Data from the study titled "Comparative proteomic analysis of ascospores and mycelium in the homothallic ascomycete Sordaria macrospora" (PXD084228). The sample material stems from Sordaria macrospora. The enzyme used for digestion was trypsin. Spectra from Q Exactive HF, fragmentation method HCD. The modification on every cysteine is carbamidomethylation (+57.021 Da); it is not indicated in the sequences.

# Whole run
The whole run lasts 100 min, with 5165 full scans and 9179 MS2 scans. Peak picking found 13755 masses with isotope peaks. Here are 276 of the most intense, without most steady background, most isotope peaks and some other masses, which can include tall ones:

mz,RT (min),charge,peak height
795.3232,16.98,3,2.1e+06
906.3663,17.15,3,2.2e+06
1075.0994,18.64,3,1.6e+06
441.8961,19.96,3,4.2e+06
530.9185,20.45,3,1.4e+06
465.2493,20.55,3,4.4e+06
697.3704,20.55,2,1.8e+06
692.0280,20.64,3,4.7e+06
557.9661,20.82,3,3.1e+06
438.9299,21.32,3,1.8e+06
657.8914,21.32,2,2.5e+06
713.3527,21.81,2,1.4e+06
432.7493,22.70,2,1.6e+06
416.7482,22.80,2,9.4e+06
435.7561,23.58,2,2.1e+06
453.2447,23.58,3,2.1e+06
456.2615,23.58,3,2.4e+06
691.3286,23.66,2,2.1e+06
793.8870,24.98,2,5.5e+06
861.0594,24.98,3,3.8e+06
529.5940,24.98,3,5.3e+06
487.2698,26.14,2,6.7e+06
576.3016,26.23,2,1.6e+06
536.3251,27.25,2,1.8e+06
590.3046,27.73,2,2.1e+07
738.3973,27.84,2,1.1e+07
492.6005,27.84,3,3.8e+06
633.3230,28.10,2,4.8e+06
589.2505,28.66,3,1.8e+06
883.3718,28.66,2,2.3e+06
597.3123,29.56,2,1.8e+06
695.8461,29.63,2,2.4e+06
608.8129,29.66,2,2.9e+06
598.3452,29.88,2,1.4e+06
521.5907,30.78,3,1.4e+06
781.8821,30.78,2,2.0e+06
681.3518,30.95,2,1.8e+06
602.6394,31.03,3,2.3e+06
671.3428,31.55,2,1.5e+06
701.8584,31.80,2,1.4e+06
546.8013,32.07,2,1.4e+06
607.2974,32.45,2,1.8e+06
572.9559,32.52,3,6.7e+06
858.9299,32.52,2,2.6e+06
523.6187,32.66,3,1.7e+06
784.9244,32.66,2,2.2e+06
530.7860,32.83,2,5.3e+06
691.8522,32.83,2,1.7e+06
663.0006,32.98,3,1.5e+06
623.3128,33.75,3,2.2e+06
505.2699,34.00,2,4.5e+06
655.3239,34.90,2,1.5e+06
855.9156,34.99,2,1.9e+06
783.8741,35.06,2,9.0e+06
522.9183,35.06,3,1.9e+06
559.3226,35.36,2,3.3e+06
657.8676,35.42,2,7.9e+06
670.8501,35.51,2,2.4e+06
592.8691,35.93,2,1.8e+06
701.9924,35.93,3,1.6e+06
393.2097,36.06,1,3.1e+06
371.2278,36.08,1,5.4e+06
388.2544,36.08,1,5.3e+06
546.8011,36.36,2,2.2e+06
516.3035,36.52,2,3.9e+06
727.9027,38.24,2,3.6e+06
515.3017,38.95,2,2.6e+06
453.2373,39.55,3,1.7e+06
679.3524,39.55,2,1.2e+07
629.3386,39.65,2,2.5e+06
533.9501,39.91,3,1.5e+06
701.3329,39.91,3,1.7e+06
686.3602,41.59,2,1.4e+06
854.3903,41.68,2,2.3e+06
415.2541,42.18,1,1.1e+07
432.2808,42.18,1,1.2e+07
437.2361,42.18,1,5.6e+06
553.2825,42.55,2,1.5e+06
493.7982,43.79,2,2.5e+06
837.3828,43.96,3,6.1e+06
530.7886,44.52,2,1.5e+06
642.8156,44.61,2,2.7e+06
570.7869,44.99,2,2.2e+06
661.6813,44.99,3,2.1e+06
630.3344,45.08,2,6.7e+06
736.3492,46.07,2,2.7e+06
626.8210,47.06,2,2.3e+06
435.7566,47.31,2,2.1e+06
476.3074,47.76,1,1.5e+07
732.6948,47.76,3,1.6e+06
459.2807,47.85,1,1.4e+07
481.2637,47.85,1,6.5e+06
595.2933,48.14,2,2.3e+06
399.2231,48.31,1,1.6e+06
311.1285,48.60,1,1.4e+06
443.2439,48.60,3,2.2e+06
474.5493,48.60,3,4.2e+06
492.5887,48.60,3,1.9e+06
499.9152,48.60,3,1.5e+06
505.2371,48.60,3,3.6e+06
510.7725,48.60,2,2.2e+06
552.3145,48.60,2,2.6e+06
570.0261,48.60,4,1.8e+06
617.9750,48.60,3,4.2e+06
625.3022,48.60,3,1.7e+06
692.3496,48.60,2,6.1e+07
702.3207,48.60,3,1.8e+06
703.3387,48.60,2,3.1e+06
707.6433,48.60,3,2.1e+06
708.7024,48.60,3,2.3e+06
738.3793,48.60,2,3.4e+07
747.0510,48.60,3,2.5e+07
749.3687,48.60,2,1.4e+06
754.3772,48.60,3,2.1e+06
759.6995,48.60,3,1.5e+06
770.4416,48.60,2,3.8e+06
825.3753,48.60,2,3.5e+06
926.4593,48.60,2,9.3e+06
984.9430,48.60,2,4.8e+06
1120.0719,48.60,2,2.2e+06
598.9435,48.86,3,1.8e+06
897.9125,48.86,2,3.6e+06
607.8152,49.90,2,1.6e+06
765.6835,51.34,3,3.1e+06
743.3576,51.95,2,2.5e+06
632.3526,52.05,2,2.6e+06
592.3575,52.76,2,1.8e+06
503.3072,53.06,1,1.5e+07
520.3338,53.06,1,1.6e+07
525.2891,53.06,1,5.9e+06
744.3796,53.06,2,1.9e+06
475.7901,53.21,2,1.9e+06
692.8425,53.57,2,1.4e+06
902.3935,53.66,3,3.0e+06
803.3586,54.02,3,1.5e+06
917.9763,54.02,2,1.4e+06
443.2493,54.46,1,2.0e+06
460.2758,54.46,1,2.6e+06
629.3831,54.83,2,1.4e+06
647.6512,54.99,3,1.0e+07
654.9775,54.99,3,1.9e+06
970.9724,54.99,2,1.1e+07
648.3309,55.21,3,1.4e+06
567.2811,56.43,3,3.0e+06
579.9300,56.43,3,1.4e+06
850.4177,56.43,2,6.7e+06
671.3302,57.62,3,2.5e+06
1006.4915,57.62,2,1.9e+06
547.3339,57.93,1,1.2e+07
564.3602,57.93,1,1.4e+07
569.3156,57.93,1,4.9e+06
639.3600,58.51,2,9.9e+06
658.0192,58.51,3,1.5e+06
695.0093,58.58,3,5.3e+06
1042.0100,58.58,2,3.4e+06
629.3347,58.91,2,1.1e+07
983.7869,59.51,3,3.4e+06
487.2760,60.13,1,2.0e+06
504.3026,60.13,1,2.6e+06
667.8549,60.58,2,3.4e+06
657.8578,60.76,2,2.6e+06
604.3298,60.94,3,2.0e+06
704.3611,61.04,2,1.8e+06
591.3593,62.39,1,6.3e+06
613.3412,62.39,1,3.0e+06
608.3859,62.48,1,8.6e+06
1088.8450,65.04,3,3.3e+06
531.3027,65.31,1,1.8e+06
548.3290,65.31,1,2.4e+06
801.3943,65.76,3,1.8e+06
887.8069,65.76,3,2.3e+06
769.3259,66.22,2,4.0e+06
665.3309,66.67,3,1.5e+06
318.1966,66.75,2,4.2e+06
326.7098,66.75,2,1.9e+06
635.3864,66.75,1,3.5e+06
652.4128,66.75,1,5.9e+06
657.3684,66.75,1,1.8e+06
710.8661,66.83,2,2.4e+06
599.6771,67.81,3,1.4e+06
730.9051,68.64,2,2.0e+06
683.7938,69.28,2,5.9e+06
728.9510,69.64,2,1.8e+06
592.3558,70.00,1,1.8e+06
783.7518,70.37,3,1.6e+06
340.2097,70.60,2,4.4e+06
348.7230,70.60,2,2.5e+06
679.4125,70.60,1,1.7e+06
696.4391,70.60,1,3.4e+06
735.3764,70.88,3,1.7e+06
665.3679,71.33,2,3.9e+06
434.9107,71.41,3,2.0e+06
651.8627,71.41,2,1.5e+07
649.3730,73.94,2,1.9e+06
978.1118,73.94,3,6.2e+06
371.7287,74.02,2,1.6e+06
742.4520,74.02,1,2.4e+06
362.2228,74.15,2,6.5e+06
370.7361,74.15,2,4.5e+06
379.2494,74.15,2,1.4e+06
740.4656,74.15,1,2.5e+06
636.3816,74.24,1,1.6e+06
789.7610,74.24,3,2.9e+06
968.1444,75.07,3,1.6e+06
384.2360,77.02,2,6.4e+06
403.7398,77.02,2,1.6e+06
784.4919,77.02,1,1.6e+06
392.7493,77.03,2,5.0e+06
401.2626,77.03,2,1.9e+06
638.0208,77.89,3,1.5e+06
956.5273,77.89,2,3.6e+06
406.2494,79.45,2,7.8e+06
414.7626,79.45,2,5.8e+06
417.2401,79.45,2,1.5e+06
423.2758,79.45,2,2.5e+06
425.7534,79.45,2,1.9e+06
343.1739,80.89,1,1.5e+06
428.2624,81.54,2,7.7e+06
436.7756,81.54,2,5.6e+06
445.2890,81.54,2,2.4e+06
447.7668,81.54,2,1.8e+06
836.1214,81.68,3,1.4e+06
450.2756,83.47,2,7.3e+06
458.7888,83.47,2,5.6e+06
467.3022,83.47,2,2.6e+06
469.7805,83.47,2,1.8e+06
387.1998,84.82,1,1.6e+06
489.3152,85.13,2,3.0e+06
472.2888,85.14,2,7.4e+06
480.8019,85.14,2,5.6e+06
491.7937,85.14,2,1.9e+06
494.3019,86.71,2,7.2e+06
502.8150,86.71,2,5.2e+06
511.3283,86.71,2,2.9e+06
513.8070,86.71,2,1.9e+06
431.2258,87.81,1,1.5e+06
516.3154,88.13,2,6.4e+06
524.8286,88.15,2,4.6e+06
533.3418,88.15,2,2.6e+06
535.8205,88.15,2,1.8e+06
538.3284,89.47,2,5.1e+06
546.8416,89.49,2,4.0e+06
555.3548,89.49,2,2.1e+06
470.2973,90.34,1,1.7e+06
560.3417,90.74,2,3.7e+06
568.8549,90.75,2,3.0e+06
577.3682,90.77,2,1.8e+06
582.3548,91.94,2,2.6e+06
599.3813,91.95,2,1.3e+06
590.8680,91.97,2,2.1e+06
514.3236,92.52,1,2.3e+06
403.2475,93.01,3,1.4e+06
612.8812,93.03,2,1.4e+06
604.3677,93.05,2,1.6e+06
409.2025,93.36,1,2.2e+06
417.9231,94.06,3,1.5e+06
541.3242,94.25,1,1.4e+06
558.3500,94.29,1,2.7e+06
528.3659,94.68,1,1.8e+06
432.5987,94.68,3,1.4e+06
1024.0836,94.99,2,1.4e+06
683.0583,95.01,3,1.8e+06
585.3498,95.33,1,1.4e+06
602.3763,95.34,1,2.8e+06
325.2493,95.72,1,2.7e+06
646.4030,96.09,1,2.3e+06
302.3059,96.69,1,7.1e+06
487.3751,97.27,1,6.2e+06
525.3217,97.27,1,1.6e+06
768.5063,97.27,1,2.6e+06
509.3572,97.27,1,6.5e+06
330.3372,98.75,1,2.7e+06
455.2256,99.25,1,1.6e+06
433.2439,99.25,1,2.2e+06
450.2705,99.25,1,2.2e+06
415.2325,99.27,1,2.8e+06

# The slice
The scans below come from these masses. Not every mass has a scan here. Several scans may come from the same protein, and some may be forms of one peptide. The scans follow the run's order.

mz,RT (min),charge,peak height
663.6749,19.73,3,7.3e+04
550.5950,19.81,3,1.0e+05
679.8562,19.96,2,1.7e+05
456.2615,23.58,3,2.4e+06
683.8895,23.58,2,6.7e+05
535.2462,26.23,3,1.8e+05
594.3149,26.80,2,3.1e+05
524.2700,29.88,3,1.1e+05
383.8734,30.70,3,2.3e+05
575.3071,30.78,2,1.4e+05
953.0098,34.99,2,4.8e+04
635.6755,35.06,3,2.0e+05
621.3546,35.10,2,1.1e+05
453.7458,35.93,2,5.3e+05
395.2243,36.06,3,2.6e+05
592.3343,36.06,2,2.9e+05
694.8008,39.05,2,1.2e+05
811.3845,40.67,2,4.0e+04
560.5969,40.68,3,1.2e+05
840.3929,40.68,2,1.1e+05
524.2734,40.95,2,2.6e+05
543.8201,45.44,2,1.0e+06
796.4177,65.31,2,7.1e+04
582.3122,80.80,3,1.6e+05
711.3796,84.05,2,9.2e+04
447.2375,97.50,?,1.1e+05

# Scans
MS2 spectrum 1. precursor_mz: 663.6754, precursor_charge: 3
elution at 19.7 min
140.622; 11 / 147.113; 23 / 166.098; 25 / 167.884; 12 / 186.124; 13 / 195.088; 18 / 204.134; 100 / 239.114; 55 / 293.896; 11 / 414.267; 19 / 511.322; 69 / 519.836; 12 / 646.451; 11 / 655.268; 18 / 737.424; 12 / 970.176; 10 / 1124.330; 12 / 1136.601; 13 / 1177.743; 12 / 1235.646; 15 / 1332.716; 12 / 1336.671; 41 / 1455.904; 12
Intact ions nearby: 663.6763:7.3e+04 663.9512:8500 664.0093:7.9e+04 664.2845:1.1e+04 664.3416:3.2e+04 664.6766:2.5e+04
Assigned peaks: y1 +K (147.11) | y2 +G (204.13) | y4 +PL (414.27) | y5 +P (511.32) | y7 +PE (737.42) | y10 +ENR (1136.60) | b2 +HT (239.11) | b6 (655.27) | y2-H2O (186.12)
Proposed peptides:
#1 HTGTEEVVENRPEPPLGK [90%]
Protein: Histone deacetylase interacting domain-containing protein (SMACR_05784, A0A8S8ZG17)

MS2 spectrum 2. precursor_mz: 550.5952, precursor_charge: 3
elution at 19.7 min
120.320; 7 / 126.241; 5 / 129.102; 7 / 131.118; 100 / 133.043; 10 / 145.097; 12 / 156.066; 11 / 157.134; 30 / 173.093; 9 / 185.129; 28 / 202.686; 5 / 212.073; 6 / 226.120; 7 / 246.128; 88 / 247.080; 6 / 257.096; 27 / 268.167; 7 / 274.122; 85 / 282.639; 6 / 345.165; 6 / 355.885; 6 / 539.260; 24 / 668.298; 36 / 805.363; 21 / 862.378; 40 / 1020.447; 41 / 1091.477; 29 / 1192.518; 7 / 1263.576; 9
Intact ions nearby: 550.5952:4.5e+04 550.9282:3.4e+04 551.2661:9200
Assigned peaks: y4 (539.26) | y5 +E (668.30) | y6 +H (805.36) | y7 +G (862.38) | y9 +GT (1020.45) | y10 +A (1091.48) | y11 +T (1192.52) | y12 +A (1263.58) | b2 +LC (274.12) | a2 (246.13) | internal-AT-CO (145.10) | internal-IA-CO (157.13) | internal-AT (173.09) | internal-IA (185.13) | imm C(cam) (133.04)
Proposed peptides:
#1 LCIATAGTGHEYNSR [99%]
Protein: FAD-binding PCMH-type domain-containing protein (SMACR_07193, A0A8S8ZNW0)

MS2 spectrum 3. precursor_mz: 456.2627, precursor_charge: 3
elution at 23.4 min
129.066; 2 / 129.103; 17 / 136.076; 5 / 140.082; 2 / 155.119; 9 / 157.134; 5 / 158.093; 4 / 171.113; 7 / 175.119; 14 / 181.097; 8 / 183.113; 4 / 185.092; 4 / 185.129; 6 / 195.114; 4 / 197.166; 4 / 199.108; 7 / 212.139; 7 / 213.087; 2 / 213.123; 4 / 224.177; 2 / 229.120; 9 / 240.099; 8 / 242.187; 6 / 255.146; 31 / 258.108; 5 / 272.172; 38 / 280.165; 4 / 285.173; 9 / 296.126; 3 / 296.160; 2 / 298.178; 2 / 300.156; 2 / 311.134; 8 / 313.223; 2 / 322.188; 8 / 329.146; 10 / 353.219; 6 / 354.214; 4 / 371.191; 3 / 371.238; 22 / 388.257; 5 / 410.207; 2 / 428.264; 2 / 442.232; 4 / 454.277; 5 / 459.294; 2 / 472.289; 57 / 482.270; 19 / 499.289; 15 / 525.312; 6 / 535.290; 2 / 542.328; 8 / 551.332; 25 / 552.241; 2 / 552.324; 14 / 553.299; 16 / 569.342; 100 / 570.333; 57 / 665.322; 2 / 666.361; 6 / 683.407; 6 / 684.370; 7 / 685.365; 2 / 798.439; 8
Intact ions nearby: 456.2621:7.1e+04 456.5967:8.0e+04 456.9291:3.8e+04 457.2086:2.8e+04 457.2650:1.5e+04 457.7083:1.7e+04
Assigned peaks: y1 +R (175.12) | y2 +P (272.17) | y3 +V (371.24) | y4 +T (472.29) | y5 +P (569.34) | y5++ (285.17) | y6 +D (684.37) | b2 +KL (242.19) | b4 +EQ (499.29) | b6 +AL (683.41) | b7 +D (798.44) | y1-NH3 (158.09) | y2-NH3 (255.15) | y3-NH3 (354.21) | y4-H2O (454.28) | y5-H2O (551.33) | y6-H2O (666.36) | b2-H2O (224.18) | b3-H2O (353.22) | b5-NH3 (553.30) | internal-AL-CO (157.13) | internal-PT-CO (171.11) | internal-PT-H2O (181.10) | internal-DP-CO (185.09) | internal-AL (185.13) | internal-PT (199.11) | internal-DP (213.09) | internal-LD (229.12) | internal-EQ-H2O (240.10) | internal-EQ (258.11) | internal-PTV-H2O (280.17) | internal-PTV (298.18) | internal-ALD (300.16) | internal-EQA-H2O (311.13) | internal-EQA (329.15) | internal-LEQ (371.19) | internal-LEQA (442.23)
Proposed peptides:
#1 KLEQALDPTVPR [99%]
Protein: FAD-binding PCMH-type domain-containing protein (SMACR_07193, A0A8S8ZNW0)

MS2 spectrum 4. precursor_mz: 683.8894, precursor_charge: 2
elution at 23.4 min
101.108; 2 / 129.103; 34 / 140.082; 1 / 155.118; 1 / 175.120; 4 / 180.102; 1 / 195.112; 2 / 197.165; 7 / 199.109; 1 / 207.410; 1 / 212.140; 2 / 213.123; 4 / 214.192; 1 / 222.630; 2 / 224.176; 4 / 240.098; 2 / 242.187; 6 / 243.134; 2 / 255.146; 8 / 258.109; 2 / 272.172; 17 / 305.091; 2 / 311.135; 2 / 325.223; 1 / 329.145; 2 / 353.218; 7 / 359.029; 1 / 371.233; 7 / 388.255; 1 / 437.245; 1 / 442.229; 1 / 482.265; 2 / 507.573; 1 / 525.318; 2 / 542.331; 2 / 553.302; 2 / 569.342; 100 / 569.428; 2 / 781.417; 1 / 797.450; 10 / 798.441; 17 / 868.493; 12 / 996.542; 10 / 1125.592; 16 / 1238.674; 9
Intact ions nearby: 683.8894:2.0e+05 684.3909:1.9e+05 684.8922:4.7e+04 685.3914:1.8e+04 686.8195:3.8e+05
Same neutral mass as scan 3, at another charge and at about the same time. Shared peaks include scan 3's b2, b7, y1, y2 and y5.
Assigned peaks: y1 +R (175.12) | y2 +P (272.17) | y5 +PTV (569.34) | y7 +LD (797.45) | y8 +A (868.49) | y10 +EQ (1125.59) | y11 +L (1238.67) | b2 +KL (242.19) | b3 +E (371.23) | b7 (798.44) | b9 +PT (996.54) | y2-NH3 (255.15) | b2-H2O (224.18) | b3-H2O (353.22) | b4-NH3 (482.27) | b5-NH3 (553.30) | b7-NH3 (781.42) | a1 (101.11) | a2 (214.19) | internal-PT (199.11) | internal-EQ-H2O (240.10) | internal-LE (243.13) | internal-EQ (258.11) | internal-EQA-H2O (311.14) | internal-EQA (329.15) | internal-LEQA (442.23)
Proposed peptides:
#1 KLEQALDPTVPR [99%]
Protein: FAD-binding PCMH-type domain-containing protein (SMACR_07193, A0A8S8ZNW0)

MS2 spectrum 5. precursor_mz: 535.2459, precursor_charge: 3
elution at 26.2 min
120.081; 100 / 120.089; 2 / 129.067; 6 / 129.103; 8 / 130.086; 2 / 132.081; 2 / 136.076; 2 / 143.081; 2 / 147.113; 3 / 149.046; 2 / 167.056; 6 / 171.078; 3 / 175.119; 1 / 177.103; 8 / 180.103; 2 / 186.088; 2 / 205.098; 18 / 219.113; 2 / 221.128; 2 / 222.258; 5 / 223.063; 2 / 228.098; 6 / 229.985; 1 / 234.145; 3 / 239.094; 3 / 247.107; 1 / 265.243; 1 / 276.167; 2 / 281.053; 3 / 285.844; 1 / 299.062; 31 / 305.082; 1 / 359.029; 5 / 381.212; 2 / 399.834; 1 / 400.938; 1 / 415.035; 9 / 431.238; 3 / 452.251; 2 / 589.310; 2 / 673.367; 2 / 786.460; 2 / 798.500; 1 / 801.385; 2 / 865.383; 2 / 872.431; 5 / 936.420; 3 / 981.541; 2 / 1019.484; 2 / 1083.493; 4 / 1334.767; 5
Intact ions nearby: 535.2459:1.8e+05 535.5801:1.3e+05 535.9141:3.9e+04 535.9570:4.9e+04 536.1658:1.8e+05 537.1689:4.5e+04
Assigned peaks: y1 +K (147.11) | y2 +S (234.15) | y3 +F (381.21) | y4 +A (452.25) | y5 +H (589.31) | y7 +EM(+15.99) (865.38) | y8 +A (936.42) | y9 +F (1083.49) | b2 +FG (205.10) | y1-H2O (129.10) | y1-NH3 (130.09) | y7-CH4SO (801.39) | y8-CH4SO (872.43) | a2 (177.10) | internal-GA (129.07) | internal-GAG (186.09) | internal-FA (219.11) | imm F (120.08)
Proposed peptides:
#1 FGAGSTFAEM(+15.99)HAFSK [99%]
Protein: FAD-binding PCMH-type domain-containing protein (SMACR_07193, A0A8S8ZNW0)

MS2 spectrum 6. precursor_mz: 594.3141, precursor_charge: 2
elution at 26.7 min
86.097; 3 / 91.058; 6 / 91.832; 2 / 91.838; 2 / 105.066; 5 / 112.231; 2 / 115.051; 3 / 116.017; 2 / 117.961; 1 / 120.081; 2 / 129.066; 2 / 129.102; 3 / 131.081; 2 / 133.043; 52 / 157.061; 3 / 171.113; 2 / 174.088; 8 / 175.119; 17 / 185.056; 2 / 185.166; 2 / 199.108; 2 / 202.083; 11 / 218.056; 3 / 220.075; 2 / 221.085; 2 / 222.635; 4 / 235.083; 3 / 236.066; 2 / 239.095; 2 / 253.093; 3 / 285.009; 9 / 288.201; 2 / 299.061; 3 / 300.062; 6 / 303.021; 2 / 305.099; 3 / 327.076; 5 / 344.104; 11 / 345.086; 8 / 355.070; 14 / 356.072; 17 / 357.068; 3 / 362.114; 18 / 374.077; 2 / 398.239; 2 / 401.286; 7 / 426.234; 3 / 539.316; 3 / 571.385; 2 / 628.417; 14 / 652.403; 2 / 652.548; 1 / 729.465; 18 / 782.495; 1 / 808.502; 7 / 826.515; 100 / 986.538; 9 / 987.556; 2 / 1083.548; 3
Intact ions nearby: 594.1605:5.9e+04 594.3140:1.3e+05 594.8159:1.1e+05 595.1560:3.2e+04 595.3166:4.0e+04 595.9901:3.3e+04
Assigned peaks: y1 +R (175.12) | y2 +I (288.20) | y3 +L (401.29) | y5 +GI (571.39) | y6 +G (628.42) | y7 +T (729.47) | y8 +P (826.52) | y9 +C (986.54) | b2 +NS (202.08) | b3 +C (362.11) | y8-H2O (808.50) | b2-NH3 (185.06) | b3-H2O (344.10) | b3-NH3 (345.09) | a2 (174.09) | internal-GG (115.05) | internal-GI (171.11) | internal-PT (199.11) | internal-PTGGI (426.23) | internal-PTGGIL (539.32) | imm L/I (86.10) | imm C(cam) (133.04)
Proposed peptides:
#1 NSCPTGGILIR [99%]
Protein: FAD-binding PCMH-type domain-containing protein (SMACR_07193, A0A8S8ZNW0)

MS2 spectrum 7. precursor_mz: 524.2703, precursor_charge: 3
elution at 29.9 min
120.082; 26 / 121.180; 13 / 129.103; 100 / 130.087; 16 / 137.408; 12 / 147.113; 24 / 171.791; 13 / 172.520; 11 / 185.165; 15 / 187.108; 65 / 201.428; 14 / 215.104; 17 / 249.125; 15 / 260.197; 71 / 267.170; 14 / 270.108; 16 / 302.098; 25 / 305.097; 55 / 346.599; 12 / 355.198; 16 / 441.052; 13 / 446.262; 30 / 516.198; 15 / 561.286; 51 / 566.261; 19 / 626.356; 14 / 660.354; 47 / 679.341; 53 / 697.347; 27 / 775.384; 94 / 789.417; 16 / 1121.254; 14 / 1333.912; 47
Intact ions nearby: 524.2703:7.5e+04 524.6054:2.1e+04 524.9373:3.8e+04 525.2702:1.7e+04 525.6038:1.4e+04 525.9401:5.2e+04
Assigned peaks: y1 +K (147.11) | y2 +L (260.20) | y4 +GE (446.26) | y5 +D (561.29) | y6 +V (660.35) | y7 +D (775.38) | b7 (697.35) | y1-H2O (129.10) | y1-NH3 (130.09) | b6-H2O (566.26) | b7-H2O (679.34) | internal-VD-CO (187.11) | internal-VD (215.10) | internal-PDG (270.11) | internal-DGE (302.10)
Proposed peptides:
#1 EGKPDGLVDVDGELK [99%]
Protein: Histone deacetylase interacting domain-containing protein (SMACR_05784, A0A8S8ZG17)

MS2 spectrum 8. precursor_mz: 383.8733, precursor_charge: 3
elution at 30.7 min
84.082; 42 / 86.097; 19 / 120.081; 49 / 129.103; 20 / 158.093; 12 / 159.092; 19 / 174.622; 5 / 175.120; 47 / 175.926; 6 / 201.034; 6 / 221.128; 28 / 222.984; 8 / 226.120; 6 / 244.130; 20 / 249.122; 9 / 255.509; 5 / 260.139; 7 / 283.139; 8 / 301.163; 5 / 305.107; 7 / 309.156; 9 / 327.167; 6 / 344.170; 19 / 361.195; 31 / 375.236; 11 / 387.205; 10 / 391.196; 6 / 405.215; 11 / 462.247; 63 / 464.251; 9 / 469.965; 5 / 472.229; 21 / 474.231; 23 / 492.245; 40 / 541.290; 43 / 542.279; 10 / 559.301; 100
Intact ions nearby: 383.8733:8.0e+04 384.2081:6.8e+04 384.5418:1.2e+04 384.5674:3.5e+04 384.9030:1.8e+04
Assigned peaks: y1 +R (175.12) | y2 +W (361.20) | y3 +T (462.25) | y4 +P (559.30) | b2 +DK (244.13) | b4 +TF (492.25) | y1-NH3 (158.09) | y2-NH3 (344.17) | y4-H2O (541.29) | b2-H2O (226.12) | b3-H2O (327.17) | b4-H2O (474.23) | a4 (464.25) | internal-TF-CO (221.13) | internal-TF (249.12) | imm K-NH3 (84.08) | imm F (120.08) | imm W (159.09)
Proposed peptides:
#1 DKTFVPTWR [99%]
Protein: FAD-binding PCMH-type domain-containing protein (SMACR_07193, A0A8S8ZNW0)

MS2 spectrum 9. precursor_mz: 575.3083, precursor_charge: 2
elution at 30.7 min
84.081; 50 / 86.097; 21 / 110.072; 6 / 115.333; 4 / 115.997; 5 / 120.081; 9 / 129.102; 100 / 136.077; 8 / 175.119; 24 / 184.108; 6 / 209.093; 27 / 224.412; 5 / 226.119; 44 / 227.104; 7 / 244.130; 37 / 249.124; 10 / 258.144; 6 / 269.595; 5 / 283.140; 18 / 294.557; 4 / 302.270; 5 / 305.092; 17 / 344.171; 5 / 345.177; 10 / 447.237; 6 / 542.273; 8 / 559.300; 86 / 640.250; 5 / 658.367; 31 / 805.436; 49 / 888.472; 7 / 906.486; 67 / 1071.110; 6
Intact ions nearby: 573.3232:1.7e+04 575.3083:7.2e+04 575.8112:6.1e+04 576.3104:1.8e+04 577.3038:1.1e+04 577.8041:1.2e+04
The same neutral mass as scan 8, at another charge and at about the same time. Shared peaks include scan 8's b2, y1 and y4.
Assigned peaks: y1 +R (175.12) | y4 +PTW (559.30) | y5 +V (658.37) | y6 +F (805.44) | y7 +T (906.49) | b2 +DK (244.13) | b3 +T (345.18) | y2-NH3 (344.17) | y4-NH3 (542.27) | y7-H2O (888.47) | b2-H2O (226.12) | b2-NH3 (227.10) | internal-TF (249.12) | imm K-NH3 (84.08) | imm F (120.08)
Proposed peptides:
#1 DKTFVPTWR [99%]
Protein: FAD-binding PCMH-type domain-containing protein (SMACR_07193, A0A8S8ZNW0)

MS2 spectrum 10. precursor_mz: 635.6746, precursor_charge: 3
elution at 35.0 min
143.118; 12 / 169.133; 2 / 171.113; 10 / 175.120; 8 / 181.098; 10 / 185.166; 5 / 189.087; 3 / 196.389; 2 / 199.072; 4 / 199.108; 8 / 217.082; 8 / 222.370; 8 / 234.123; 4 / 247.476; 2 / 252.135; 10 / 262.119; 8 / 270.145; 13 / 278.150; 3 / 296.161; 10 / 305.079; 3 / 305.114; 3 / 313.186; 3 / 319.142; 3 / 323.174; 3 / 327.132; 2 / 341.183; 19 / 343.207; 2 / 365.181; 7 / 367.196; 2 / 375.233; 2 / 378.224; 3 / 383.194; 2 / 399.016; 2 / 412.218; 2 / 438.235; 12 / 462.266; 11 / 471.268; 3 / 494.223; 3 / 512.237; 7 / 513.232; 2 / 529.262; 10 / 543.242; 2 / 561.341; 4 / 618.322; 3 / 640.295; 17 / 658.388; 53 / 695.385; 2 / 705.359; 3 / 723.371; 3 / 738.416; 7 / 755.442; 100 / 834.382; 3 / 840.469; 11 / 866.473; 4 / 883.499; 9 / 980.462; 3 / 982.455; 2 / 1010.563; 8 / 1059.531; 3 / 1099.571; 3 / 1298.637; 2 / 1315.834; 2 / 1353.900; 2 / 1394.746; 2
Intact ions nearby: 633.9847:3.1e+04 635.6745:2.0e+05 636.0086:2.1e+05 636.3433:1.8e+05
Assigned peaks: y1 +R (175.12) | y3 +SL (375.23) | y4 +S (462.27) | y5 +V (561.34) | y6 +P (658.39) | y7 +P (755.44) | y7++ (378.22) | y8 +Q (883.50) | y10 +SE (1099.57) | y13 +PPT (1394.75) | b2 +AV (171.11) | y7-NH3 (738.42) | y8-NH3 (866.47) | a2 (143.12) | internal-PT-H2O (181.10) | internal-TS (189.09) | internal-SE-H2O (199.07) | internal-PT (199.11) | internal-SE (217.08) | internal-PTA-H2O (252.14) | internal-PTA (270.15) | internal-PPT-H2O (278.15) | internal-PPT (296.16) | internal-QPP (323.17) | internal-PTAA (341.18) | internal-APPT (367.20) | internal-PPTS (383.19) | internal-PTAAP (438.24) | internal-PPTSE (512.24) | internal-PTSEQ (543.24) | internal-PPTSEQ (640.30)
Proposed peptides:
#1 AVPTAAPPTSEQPPVSSLR [99%]
Protein: Histone deacetylase interacting domain-containing protein (SMACR_05784, A0A8S8ZG17)
Further peaks fit a co-eluting peptide: NFGIGQAIQPAR/2 at m/z 636.35, with b2 (262.12) | b3 (319.14) | y3 (343.21) | y4 (471.27) | y8 (840.47)

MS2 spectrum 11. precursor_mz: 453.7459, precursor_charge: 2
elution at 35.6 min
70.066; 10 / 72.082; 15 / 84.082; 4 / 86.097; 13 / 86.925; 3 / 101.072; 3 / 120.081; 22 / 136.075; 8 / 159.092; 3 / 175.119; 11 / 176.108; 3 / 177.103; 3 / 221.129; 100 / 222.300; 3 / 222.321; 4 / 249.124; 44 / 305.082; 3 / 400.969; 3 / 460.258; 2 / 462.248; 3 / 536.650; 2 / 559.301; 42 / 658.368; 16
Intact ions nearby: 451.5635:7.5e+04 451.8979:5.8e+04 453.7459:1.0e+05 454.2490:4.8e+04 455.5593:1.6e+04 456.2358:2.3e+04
Relative to scan 8, this peptide measures about 243.12 Da lighter. Recurring here: that scan's y1, y3 and y4. Moved by the same mass: that scan's b4 to 249.12 (b2 here).
Assigned peaks: y1 +R (175.12) | y3 +TW (462.25) | y4 +P (559.30) | y5 +V (658.37) | b2 +TF (249.12) | a2 (221.13) | imm P (70.07) | imm V (72.08) | imm F (120.08) | imm W (159.09)
Proposed peptides:
#1 TFVPTWR [95%]
Protein: FAD-binding PCMH-type domain-containing protein (SMACR_07193, A0A8S8ZNW0)

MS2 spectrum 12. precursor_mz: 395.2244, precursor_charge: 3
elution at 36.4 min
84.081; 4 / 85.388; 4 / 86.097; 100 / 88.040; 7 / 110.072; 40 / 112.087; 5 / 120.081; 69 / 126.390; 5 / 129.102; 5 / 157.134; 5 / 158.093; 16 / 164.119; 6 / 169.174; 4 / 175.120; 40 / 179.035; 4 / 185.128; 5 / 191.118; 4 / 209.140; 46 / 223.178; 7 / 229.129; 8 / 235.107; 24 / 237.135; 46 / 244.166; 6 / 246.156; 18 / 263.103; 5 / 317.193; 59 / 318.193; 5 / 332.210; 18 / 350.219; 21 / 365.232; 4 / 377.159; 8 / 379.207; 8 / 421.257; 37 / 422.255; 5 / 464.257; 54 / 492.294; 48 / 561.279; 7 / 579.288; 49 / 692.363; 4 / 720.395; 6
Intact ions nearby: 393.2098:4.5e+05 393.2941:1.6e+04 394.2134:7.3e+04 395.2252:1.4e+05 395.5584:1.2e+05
Assigned peaks: y1 +R (175.12) | y2 +A (246.16) | y3 +A (317.19) | y4 +F (464.26) | y5 +D (579.29) | y6 +L (692.36) | b2 +HV (237.14) | b3 +I (350.22) | b4 +A (421.26) | b5 +A (492.29) | b7 +LD (720.40) | y1-NH3 (158.09) | y2-NH3 (229.13) | y5-H2O (561.28) | b3-H2O (332.21) | a2 (209.14) | internal-IA-CO (157.13) | internal-IA (185.13) | internal-DF-CO (235.11) | internal-DF (263.10) | imm L/I (86.10) | imm D (88.04) | imm H (110.07) | imm R-NH3 (112.09) | imm F (120.08)
Proposed peptides:
#1 HVIAALDFAAR [99%]
Protein: FAD-binding PCMH-type domain-containing protein (SMACR_07193, A0A8S8ZNW0)

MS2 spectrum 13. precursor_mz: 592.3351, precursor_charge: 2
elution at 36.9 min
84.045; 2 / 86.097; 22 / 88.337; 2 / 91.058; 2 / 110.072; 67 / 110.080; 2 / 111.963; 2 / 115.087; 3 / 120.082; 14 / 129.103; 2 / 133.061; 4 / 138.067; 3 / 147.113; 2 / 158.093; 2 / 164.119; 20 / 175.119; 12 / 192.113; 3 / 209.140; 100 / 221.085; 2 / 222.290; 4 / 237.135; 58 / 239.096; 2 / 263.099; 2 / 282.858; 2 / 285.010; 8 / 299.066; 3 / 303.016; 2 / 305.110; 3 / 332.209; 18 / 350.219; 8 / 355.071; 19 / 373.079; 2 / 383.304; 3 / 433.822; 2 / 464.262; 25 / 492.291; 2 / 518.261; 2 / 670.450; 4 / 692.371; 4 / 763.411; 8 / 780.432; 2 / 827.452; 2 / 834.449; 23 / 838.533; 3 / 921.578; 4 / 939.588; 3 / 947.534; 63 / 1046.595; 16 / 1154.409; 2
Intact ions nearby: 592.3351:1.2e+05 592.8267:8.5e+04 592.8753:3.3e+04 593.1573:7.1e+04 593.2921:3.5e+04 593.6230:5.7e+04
Same neutral mass as scan 12, in a different charge state and at about the same time. Shared peaks include scan 12's b2, b3, b5, y1, y4 and y6.
Assigned peaks: y1 +R (175.12) | y4 +FAA (464.26) | y6 +LD (692.37) | y7 +A (763.41) | y8 +A (834.45) | y9 +I (947.53) | y10 +V (1046.60) | b2 +HV (237.14) | b3 +I (350.22) | b5 +AA (492.29) | y1-NH3 (158.09) | b3-H2O (332.21) | a2 (209.14) | imm L/I (86.10) | imm H (110.07) | imm F (120.08)
Proposed peptides:
#1 HVIAALDFAAR [99%]
Protein: FAD-binding PCMH-type domain-containing protein (SMACR_07193, A0A8S8ZNW0)

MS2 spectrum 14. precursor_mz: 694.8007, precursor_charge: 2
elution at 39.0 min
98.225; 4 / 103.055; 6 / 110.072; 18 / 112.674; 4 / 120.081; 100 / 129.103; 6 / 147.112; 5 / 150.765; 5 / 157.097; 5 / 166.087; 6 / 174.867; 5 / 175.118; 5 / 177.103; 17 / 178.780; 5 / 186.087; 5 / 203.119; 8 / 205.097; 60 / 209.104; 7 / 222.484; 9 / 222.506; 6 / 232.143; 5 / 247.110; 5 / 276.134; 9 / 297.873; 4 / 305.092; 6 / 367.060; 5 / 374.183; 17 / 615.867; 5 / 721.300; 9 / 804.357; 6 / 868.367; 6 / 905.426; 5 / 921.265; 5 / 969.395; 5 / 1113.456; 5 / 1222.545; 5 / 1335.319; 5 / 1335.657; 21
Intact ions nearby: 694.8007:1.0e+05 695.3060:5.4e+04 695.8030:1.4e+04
Against scan 5, this peptide measures about 215.13 Da lighter. Recurring here: that scan's b2. Moved by the same mass: scan 5's y3 to 166.09 (y1 here), y5 to 374.18 (y3 here), y8 to 721.30 (y6 here).
Assigned peaks: y1 +F (166.09) | y3 +HA (374.18) | y6 +AEM(+15.99) (721.30) | y10 (1113.46) | b2 +FG (205.10) | b3 +A (276.13) | a2 (177.10) | internal-GAG (186.09) | internal-HA (209.10) | imm H (110.07) | imm F (120.08)
Proposed peptides:
#1 FGAGSTFAEM(+15.99)HAF [99%]
Protein: FAD-binding PCMH-type domain-containing protein (SMACR_07193, A0A8S8ZNW0)

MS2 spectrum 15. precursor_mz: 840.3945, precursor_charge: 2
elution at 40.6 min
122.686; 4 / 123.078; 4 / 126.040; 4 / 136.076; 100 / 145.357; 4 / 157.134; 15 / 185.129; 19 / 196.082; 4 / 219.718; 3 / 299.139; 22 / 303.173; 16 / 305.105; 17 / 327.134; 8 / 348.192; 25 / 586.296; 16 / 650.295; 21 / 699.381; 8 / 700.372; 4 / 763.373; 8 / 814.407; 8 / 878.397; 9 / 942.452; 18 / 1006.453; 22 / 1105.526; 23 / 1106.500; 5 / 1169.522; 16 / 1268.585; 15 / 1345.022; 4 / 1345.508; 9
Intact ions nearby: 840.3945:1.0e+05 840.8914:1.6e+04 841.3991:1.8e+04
Assigned peaks: y2 +QR (303.17) | y5 +AEM(+15.99) (650.30) | y6 +I (763.37) | y7 +D (878.40) | y8 +Q (1006.45) | y9 +Y (1169.52) | b2 +AL (185.13) | b3 +Y (348.19) | y5-CH4SO (586.30) | y7-CH4SO (814.41) | y9-CH4SO (1105.53) | y10-CH4SO (1268.59) | a2 (157.13) | internal-YY-CO (299.14) | internal-YY (327.13) | imm Y (136.08)
Proposed peptides:
#1 ALYYYQDIAEM(+15.99)QR [99%]
Protein: FAD-binding PCMH-type domain-containing protein (SMACR_07193, A0A8S8ZNW0)

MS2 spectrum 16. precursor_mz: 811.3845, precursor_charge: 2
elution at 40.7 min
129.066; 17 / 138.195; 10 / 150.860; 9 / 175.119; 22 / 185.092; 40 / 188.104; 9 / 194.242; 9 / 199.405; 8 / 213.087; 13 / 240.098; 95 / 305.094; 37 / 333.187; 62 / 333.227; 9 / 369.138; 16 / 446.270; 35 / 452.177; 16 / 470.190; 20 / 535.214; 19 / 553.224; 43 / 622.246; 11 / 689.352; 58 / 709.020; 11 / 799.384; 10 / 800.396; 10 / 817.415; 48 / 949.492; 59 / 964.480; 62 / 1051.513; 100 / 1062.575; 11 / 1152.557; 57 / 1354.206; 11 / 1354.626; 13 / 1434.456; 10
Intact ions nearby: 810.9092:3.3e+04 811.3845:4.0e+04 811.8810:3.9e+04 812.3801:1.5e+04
Assigned peaks: y1 +R (175.12) | y3 +SA (333.19) | y4 +I (446.27) | y6 +NE (689.35) | y7 +Q (817.42) | y8 +F (964.48) | y9 +S (1051.51) | y10 +T (1152.56) | b2 +(-17.03)-QQ (240.10) | b3 +E (369.14) | b4 +T (470.19) | y7-NH3 (800.40) | b4-H2O (452.18) | b5-H2O (553.22)
Proposed peptides:
#1 (-17.03)-QQETTSFQNEISAR [90%]
Protein: Histone deacetylase interacting domain-containing protein (SMACR_05784, A0A8S8ZG17)

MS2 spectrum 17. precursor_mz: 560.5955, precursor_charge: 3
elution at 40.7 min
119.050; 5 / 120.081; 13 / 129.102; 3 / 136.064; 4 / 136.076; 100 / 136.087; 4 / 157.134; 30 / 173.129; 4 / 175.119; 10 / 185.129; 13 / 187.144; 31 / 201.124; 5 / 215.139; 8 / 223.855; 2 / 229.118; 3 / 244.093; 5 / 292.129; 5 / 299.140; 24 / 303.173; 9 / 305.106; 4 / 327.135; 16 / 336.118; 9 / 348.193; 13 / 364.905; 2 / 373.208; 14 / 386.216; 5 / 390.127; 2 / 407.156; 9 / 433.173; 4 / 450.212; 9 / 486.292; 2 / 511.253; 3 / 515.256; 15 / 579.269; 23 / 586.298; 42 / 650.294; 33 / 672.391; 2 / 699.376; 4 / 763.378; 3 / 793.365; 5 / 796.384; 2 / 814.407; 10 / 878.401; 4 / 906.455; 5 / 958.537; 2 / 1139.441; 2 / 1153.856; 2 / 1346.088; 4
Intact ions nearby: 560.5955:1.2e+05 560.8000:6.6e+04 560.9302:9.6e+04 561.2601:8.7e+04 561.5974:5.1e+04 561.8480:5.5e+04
The same neutral mass as scan 15, in a different charge state and at about the same time. The peaks in common include scan 15's b2, b3, y2, y5, y6 and y7.
Assigned peaks: y1 +R (175.12) | y2 +Q (303.17) | y3 +M(+15.99) (450.21) | y5 +AE (650.29) | y6 +I (763.38) | y7 +D (878.40) | b2 +AL (185.13) | b3 +Y (348.19) | b4 +Y (511.25) | y3-CH4SO (386.22) | y4-CH4SO (515.26) | y5-CH4SO (586.30) | y6-CH4SO (699.38) | y7-CH4SO (814.41) | a2 (157.13) | internal-DI-CO (201.12) | internal-DI (229.12) | internal-QD (244.09) | internal-YQ (292.13) | internal-YY-CO (299.14) | internal-YY (327.14) | internal-YQD (407.16) | imm Y (136.08)
Proposed peptides:
#1 ALYYYQDIAEM(+15.99)QR [99%]
Protein: FAD-binding PCMH-type domain-containing protein (SMACR_07193, A0A8S8ZNW0)

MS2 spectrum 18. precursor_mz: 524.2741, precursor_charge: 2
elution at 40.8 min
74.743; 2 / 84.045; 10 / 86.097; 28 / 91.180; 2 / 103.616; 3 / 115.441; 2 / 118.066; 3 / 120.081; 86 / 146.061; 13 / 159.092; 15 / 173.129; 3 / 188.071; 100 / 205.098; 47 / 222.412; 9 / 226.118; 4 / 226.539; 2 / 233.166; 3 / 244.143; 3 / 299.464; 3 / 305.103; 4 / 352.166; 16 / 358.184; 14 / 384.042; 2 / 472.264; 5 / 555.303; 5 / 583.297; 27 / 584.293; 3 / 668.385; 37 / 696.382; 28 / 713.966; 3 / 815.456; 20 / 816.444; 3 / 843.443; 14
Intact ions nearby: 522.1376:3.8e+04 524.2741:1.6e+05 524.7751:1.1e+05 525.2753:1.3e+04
Assigned peaks: y1 +W (205.10) | y2 +F (352.17) | b2 +SR (244.14) | b3 +N (358.18) | b5 +PQ (583.30) | b6 +L (696.38) | b7 +F (843.44) | a5 (555.30) | a6 (668.39) | a7 (815.46) | internal-PQ (226.12) | imm Q-NH3 (84.05) | imm L/I (86.10) | imm F (120.08) | imm W (159.09)
Proposed peptides:
#1 SRNPQLFW [98%]
Protein: FAD-binding PCMH-type domain-containing protein (SMACR_07193, A0A8S8ZNW0)

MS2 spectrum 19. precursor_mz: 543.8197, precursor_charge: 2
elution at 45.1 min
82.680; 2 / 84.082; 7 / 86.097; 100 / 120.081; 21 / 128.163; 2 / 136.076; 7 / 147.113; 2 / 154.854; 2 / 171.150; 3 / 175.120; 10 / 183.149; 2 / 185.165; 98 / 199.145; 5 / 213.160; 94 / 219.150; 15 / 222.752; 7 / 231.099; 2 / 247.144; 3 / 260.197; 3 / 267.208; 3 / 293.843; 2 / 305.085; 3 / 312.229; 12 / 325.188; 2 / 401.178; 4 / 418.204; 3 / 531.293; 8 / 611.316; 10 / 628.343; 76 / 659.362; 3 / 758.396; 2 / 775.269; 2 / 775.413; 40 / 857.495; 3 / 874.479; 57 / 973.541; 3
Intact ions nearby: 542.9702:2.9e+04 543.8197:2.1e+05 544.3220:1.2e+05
Assigned peaks: y1 +R (175.12) | y3 +NE (418.20) | y4 +L (531.29) | y5 +P (628.34) | y6 +F (775.41) | y7 +V (874.48) | y8 +V (973.54) | b2 +IV (213.16) | b3 +V (312.23) | y3-NH3 (401.18) | y5-NH3 (611.32) | y6-NH3 (758.40) | a2 (185.17) | internal-VV-CO (171.15) | internal-VV (199.15) | internal-VF-CO (219.15) | internal-VF (247.14) | internal-PLN (325.19) | imm L/I (86.10) | imm F (120.08)
Proposed peptides:
#1 IVVFPLNER [99%]
Protein: FAD-binding PCMH-type domain-containing protein (SMACR_07193, A0A8S8ZNW0)

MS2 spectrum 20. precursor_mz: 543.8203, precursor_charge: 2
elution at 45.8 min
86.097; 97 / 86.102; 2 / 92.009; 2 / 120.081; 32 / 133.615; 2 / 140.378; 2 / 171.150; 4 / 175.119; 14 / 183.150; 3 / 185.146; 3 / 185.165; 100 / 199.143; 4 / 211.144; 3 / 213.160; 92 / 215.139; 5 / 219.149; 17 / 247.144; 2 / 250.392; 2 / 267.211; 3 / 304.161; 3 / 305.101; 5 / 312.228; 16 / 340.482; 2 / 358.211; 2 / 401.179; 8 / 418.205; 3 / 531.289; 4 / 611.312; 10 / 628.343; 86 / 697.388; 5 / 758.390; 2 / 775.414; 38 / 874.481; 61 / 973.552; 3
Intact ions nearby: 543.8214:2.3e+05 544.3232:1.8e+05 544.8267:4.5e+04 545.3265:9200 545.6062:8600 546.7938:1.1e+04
The same precursor as scan 19. Shared peaks include that scan's b3, y1, y3, y4, y5, y6, y7 and y8.
Assigned peaks: y1 +R (175.12) | y2 +E (304.16) | y3 +N (418.21) | y4 +L (531.29) | y5 +P (628.34) | y6 +F (775.41) | y7 +V (874.48) | y8 +V (973.55) | b2 +IV (213.16) | b3 +V (312.23) | y3-NH3 (401.18) | y5-NH3 (611.31) | y6-NH3 (758.39) | a2 (185.17) | internal-VV-CO (171.15) | internal-PL-CO (183.15) | internal-VV (199.14) | internal-PL (211.14) | internal-VF-CO (219.15) | internal-VF (247.14) | internal-FPL (358.21) | imm L/I (86.10) | imm F (120.08)
Proposed peptides:
#1 IVVFPLNER [99%]
Protein: FAD-binding PCMH-type domain-containing protein (SMACR_07193, A0A8S8ZNW0)

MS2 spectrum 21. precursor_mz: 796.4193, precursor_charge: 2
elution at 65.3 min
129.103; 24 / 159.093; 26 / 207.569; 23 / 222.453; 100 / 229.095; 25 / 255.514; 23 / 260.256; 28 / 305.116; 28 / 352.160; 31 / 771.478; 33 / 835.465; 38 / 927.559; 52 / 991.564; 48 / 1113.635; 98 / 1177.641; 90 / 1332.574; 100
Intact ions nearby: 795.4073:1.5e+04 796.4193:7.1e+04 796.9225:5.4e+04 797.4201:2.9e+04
Assigned peaks: y7 (835.47) | y9 +GV (991.56) | y10 +W (1177.64) | b4 (229.10) | y7-CH4SO (771.48) | y9-CH4SO (927.56) | y10-CH4SO (1113.64) | imm W (159.09)
Proposed peptides:
#1 GGGGSVWGVVLSM(+15.99)TIR [90%]
Protein: FAD-binding PCMH-type domain-containing protein (SMACR_07193, A0A8S8ZNW0)

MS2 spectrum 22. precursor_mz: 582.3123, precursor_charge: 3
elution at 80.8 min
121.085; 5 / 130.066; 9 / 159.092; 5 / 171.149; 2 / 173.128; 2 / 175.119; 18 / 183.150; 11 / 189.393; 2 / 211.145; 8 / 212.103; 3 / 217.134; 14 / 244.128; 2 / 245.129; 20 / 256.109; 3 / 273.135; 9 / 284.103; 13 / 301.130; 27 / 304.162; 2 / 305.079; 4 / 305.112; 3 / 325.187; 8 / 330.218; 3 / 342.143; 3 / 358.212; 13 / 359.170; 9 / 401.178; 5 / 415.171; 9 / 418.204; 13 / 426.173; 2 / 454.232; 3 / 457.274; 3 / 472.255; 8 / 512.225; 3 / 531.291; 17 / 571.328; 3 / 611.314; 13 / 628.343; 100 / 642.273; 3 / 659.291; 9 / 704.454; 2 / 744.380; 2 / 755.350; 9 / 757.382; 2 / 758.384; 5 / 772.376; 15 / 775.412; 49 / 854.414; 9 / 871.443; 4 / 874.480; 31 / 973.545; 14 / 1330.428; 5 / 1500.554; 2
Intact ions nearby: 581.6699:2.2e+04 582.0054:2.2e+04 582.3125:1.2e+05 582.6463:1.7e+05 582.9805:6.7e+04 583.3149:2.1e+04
Compared with scan 20, this peptide measures about 658.29 Da heavier. The peaks in common include that scan's y1, y2, y3, y4, y5, y6, y7 and y8. Shifted by that mass: that scan's b2 to 871.44 (b7 here).
Assigned peaks: y1 +R (175.12) | y2 +E (304.16) | y3 +N (418.20) | y4 +L (531.29) | y5 +P (628.34) | y6 +F (775.41) | y7 +V (874.48) | y8 +V (973.55) | b2 +NW (301.13) | b3 +N (415.17) | b4 +P (512.23) | b5 +F (659.29) | b6 +I (772.38) | b7 +V (871.44) | y3-NH3 (401.18) | y5-NH3 (611.31) | y6-NH3 (758.38) | b2-NH3 (284.10) | b5-NH3 (642.27) | b6-NH3 (755.35) | b7-NH3 (854.41) | a2 (273.14) | a6 (744.38) | internal-PL-CO (183.15) | internal-PL (211.15) | internal-NP (212.10) | internal-PF-CO (217.13) | internal-PF (245.13) | internal-PLN (325.19) | internal-PFI (358.21) | internal-NPF (359.17) | internal-PLNE (454.23) | internal-NPFI (472.26) | imm W (159.09)
Proposed peptides:
#1 NWNPFIVVFPLNER [99%]
Protein: FAD-binding PCMH-type domain-containing protein (SMACR_07193, A0A8S8ZNW0)

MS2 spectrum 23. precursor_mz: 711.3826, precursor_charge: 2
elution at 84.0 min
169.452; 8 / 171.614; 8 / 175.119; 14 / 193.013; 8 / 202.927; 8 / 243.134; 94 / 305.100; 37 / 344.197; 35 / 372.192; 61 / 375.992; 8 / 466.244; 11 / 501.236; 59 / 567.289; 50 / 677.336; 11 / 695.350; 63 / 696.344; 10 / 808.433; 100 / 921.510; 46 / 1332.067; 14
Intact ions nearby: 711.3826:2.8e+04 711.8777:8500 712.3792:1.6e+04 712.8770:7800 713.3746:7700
Assigned peaks: y1 +R (175.12) | y3 +YQ (466.24) | y4 +T (567.29) | y5 +Q (695.35) | y6 +L (808.43) | y7 +I (921.51) | b3 +(-17.03)-QFL (372.19) | b4 +E (501.24) | y5-H2O (677.34) | a3 (344.20) | internal-LE (243.13)
Proposed peptides:
#1 (-17.03)-QFLEILQTYQR [90%]
Protein: Histone deacetylase interacting domain-containing protein (SMACR_05784, A0A8S8ZG17)

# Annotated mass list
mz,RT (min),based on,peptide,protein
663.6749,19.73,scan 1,HTGTEEVVENRPEPPLGK,Histone deacetylase interacting domain-containing protein (A0A8S8ZG17)
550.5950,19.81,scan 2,LCIATAGTGHEYNSR,FAD-binding PCMH-type domain-containing protein (A0A8S8ZNW0)
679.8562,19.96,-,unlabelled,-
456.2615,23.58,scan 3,KLEQALDPTVPR,FAD-binding PCMH-type domain-containing protein (A0A8S8ZNW0)
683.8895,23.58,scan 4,KLEQALDPTVPR,FAD-binding PCMH-type domain-containing protein (A0A8S8ZNW0)
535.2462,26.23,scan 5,FGAGSTFAEM(+15.99)HAFSK,FAD-binding PCMH-type domain-containing protein (A0A8S8ZNW0)
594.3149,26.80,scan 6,NSCPTGGILIR,FAD-binding PCMH-type domain-containing protein (A0A8S8ZNW0)
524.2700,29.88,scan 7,EGKPDGLVDVDGELK,Histone deacetylase interacting domain-containing protein (A0A8S8ZG17)
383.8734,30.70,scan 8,DKTFVPTWR,FAD-binding PCMH-type domain-containing protein (A0A8S8ZNW0)
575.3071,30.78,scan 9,DKTFVPTWR,FAD-binding PCMH-type domain-containing protein (A0A8S8ZNW0)
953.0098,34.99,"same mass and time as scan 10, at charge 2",AVPTAAPPTSEQPPVSSLR,Histone deacetylase interacting domain-containing protein (A0A8S8ZG17)
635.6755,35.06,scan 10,AVPTAAPPTSEQPPVSSLR,Histone deacetylase interacting domain-containing protein (A0A8S8ZG17)
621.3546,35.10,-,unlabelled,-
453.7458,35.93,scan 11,TFVPTWR,FAD-binding PCMH-type domain-containing protein (A0A8S8ZNW0)
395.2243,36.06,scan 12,HVIAALDFAAR,FAD-binding PCMH-type domain-containing protein (A0A8S8ZNW0)
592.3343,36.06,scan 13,HVIAALDFAAR,FAD-binding PCMH-type domain-containing protein (A0A8S8ZNW0)
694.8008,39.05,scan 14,FGAGSTFAEM(+15.99)HAF,FAD-binding PCMH-type domain-containing protein (A0A8S8ZNW0)
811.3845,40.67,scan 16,(-17.03)-QQETTSFQNEISAR,Histone deacetylase interacting domain-containing protein (A0A8S8ZG17)
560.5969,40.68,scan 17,ALYYYQDIAEM(+15.99)QR,FAD-binding PCMH-type domain-containing protein (A0A8S8ZNW0)
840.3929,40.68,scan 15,ALYYYQDIAEM(+15.99)QR,FAD-binding PCMH-type domain-containing protein (A0A8S8ZNW0)
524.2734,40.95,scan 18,SRNPQLFW,FAD-binding PCMH-type domain-containing protein (A0A8S8ZNW0)
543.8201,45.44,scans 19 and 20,IVVFPLNER,FAD-binding PCMH-type domain-containing protein (A0A8S8ZNW0)
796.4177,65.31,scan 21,GGGGSVWGVVLSM(+15.99)TIR,FAD-binding PCMH-type domain-containing protein (A0A8S8ZNW0)
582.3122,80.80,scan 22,NWNPFIVVFPLNER,FAD-binding PCMH-type domain-containing protein (A0A8S8ZNW0)
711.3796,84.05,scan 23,(-17.03)-QFLEILQTYQR,Histone deacetylase interacting domain-containing protein (A0A8S8ZG17)
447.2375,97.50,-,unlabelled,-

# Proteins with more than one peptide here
- Scans 1, 7, 10, 16 and 23: 5 peptides of Histone deacetylase interacting domain-containing protein (SMACR_05784, A0A8S8ZG17). These scans cover residues 468-478, 574-592, 704-721, 1116-1130 and 1281-1294 of its 1500 residues.
- Scans 2, 3, 4, 5, 6, 8, 9, 11, 12, 13, 14, 15, 17, 18, 19, 20, 21 and 22: 13 peptides of FAD-binding PCMH-type domain-containing protein (SMACR_07193, A0A8S8ZNW0). These scans cover residues 68-79, 117-129, 159-183, 186-211, 217-225, 238-252, 317-324 and 328-343 of its 658 residues.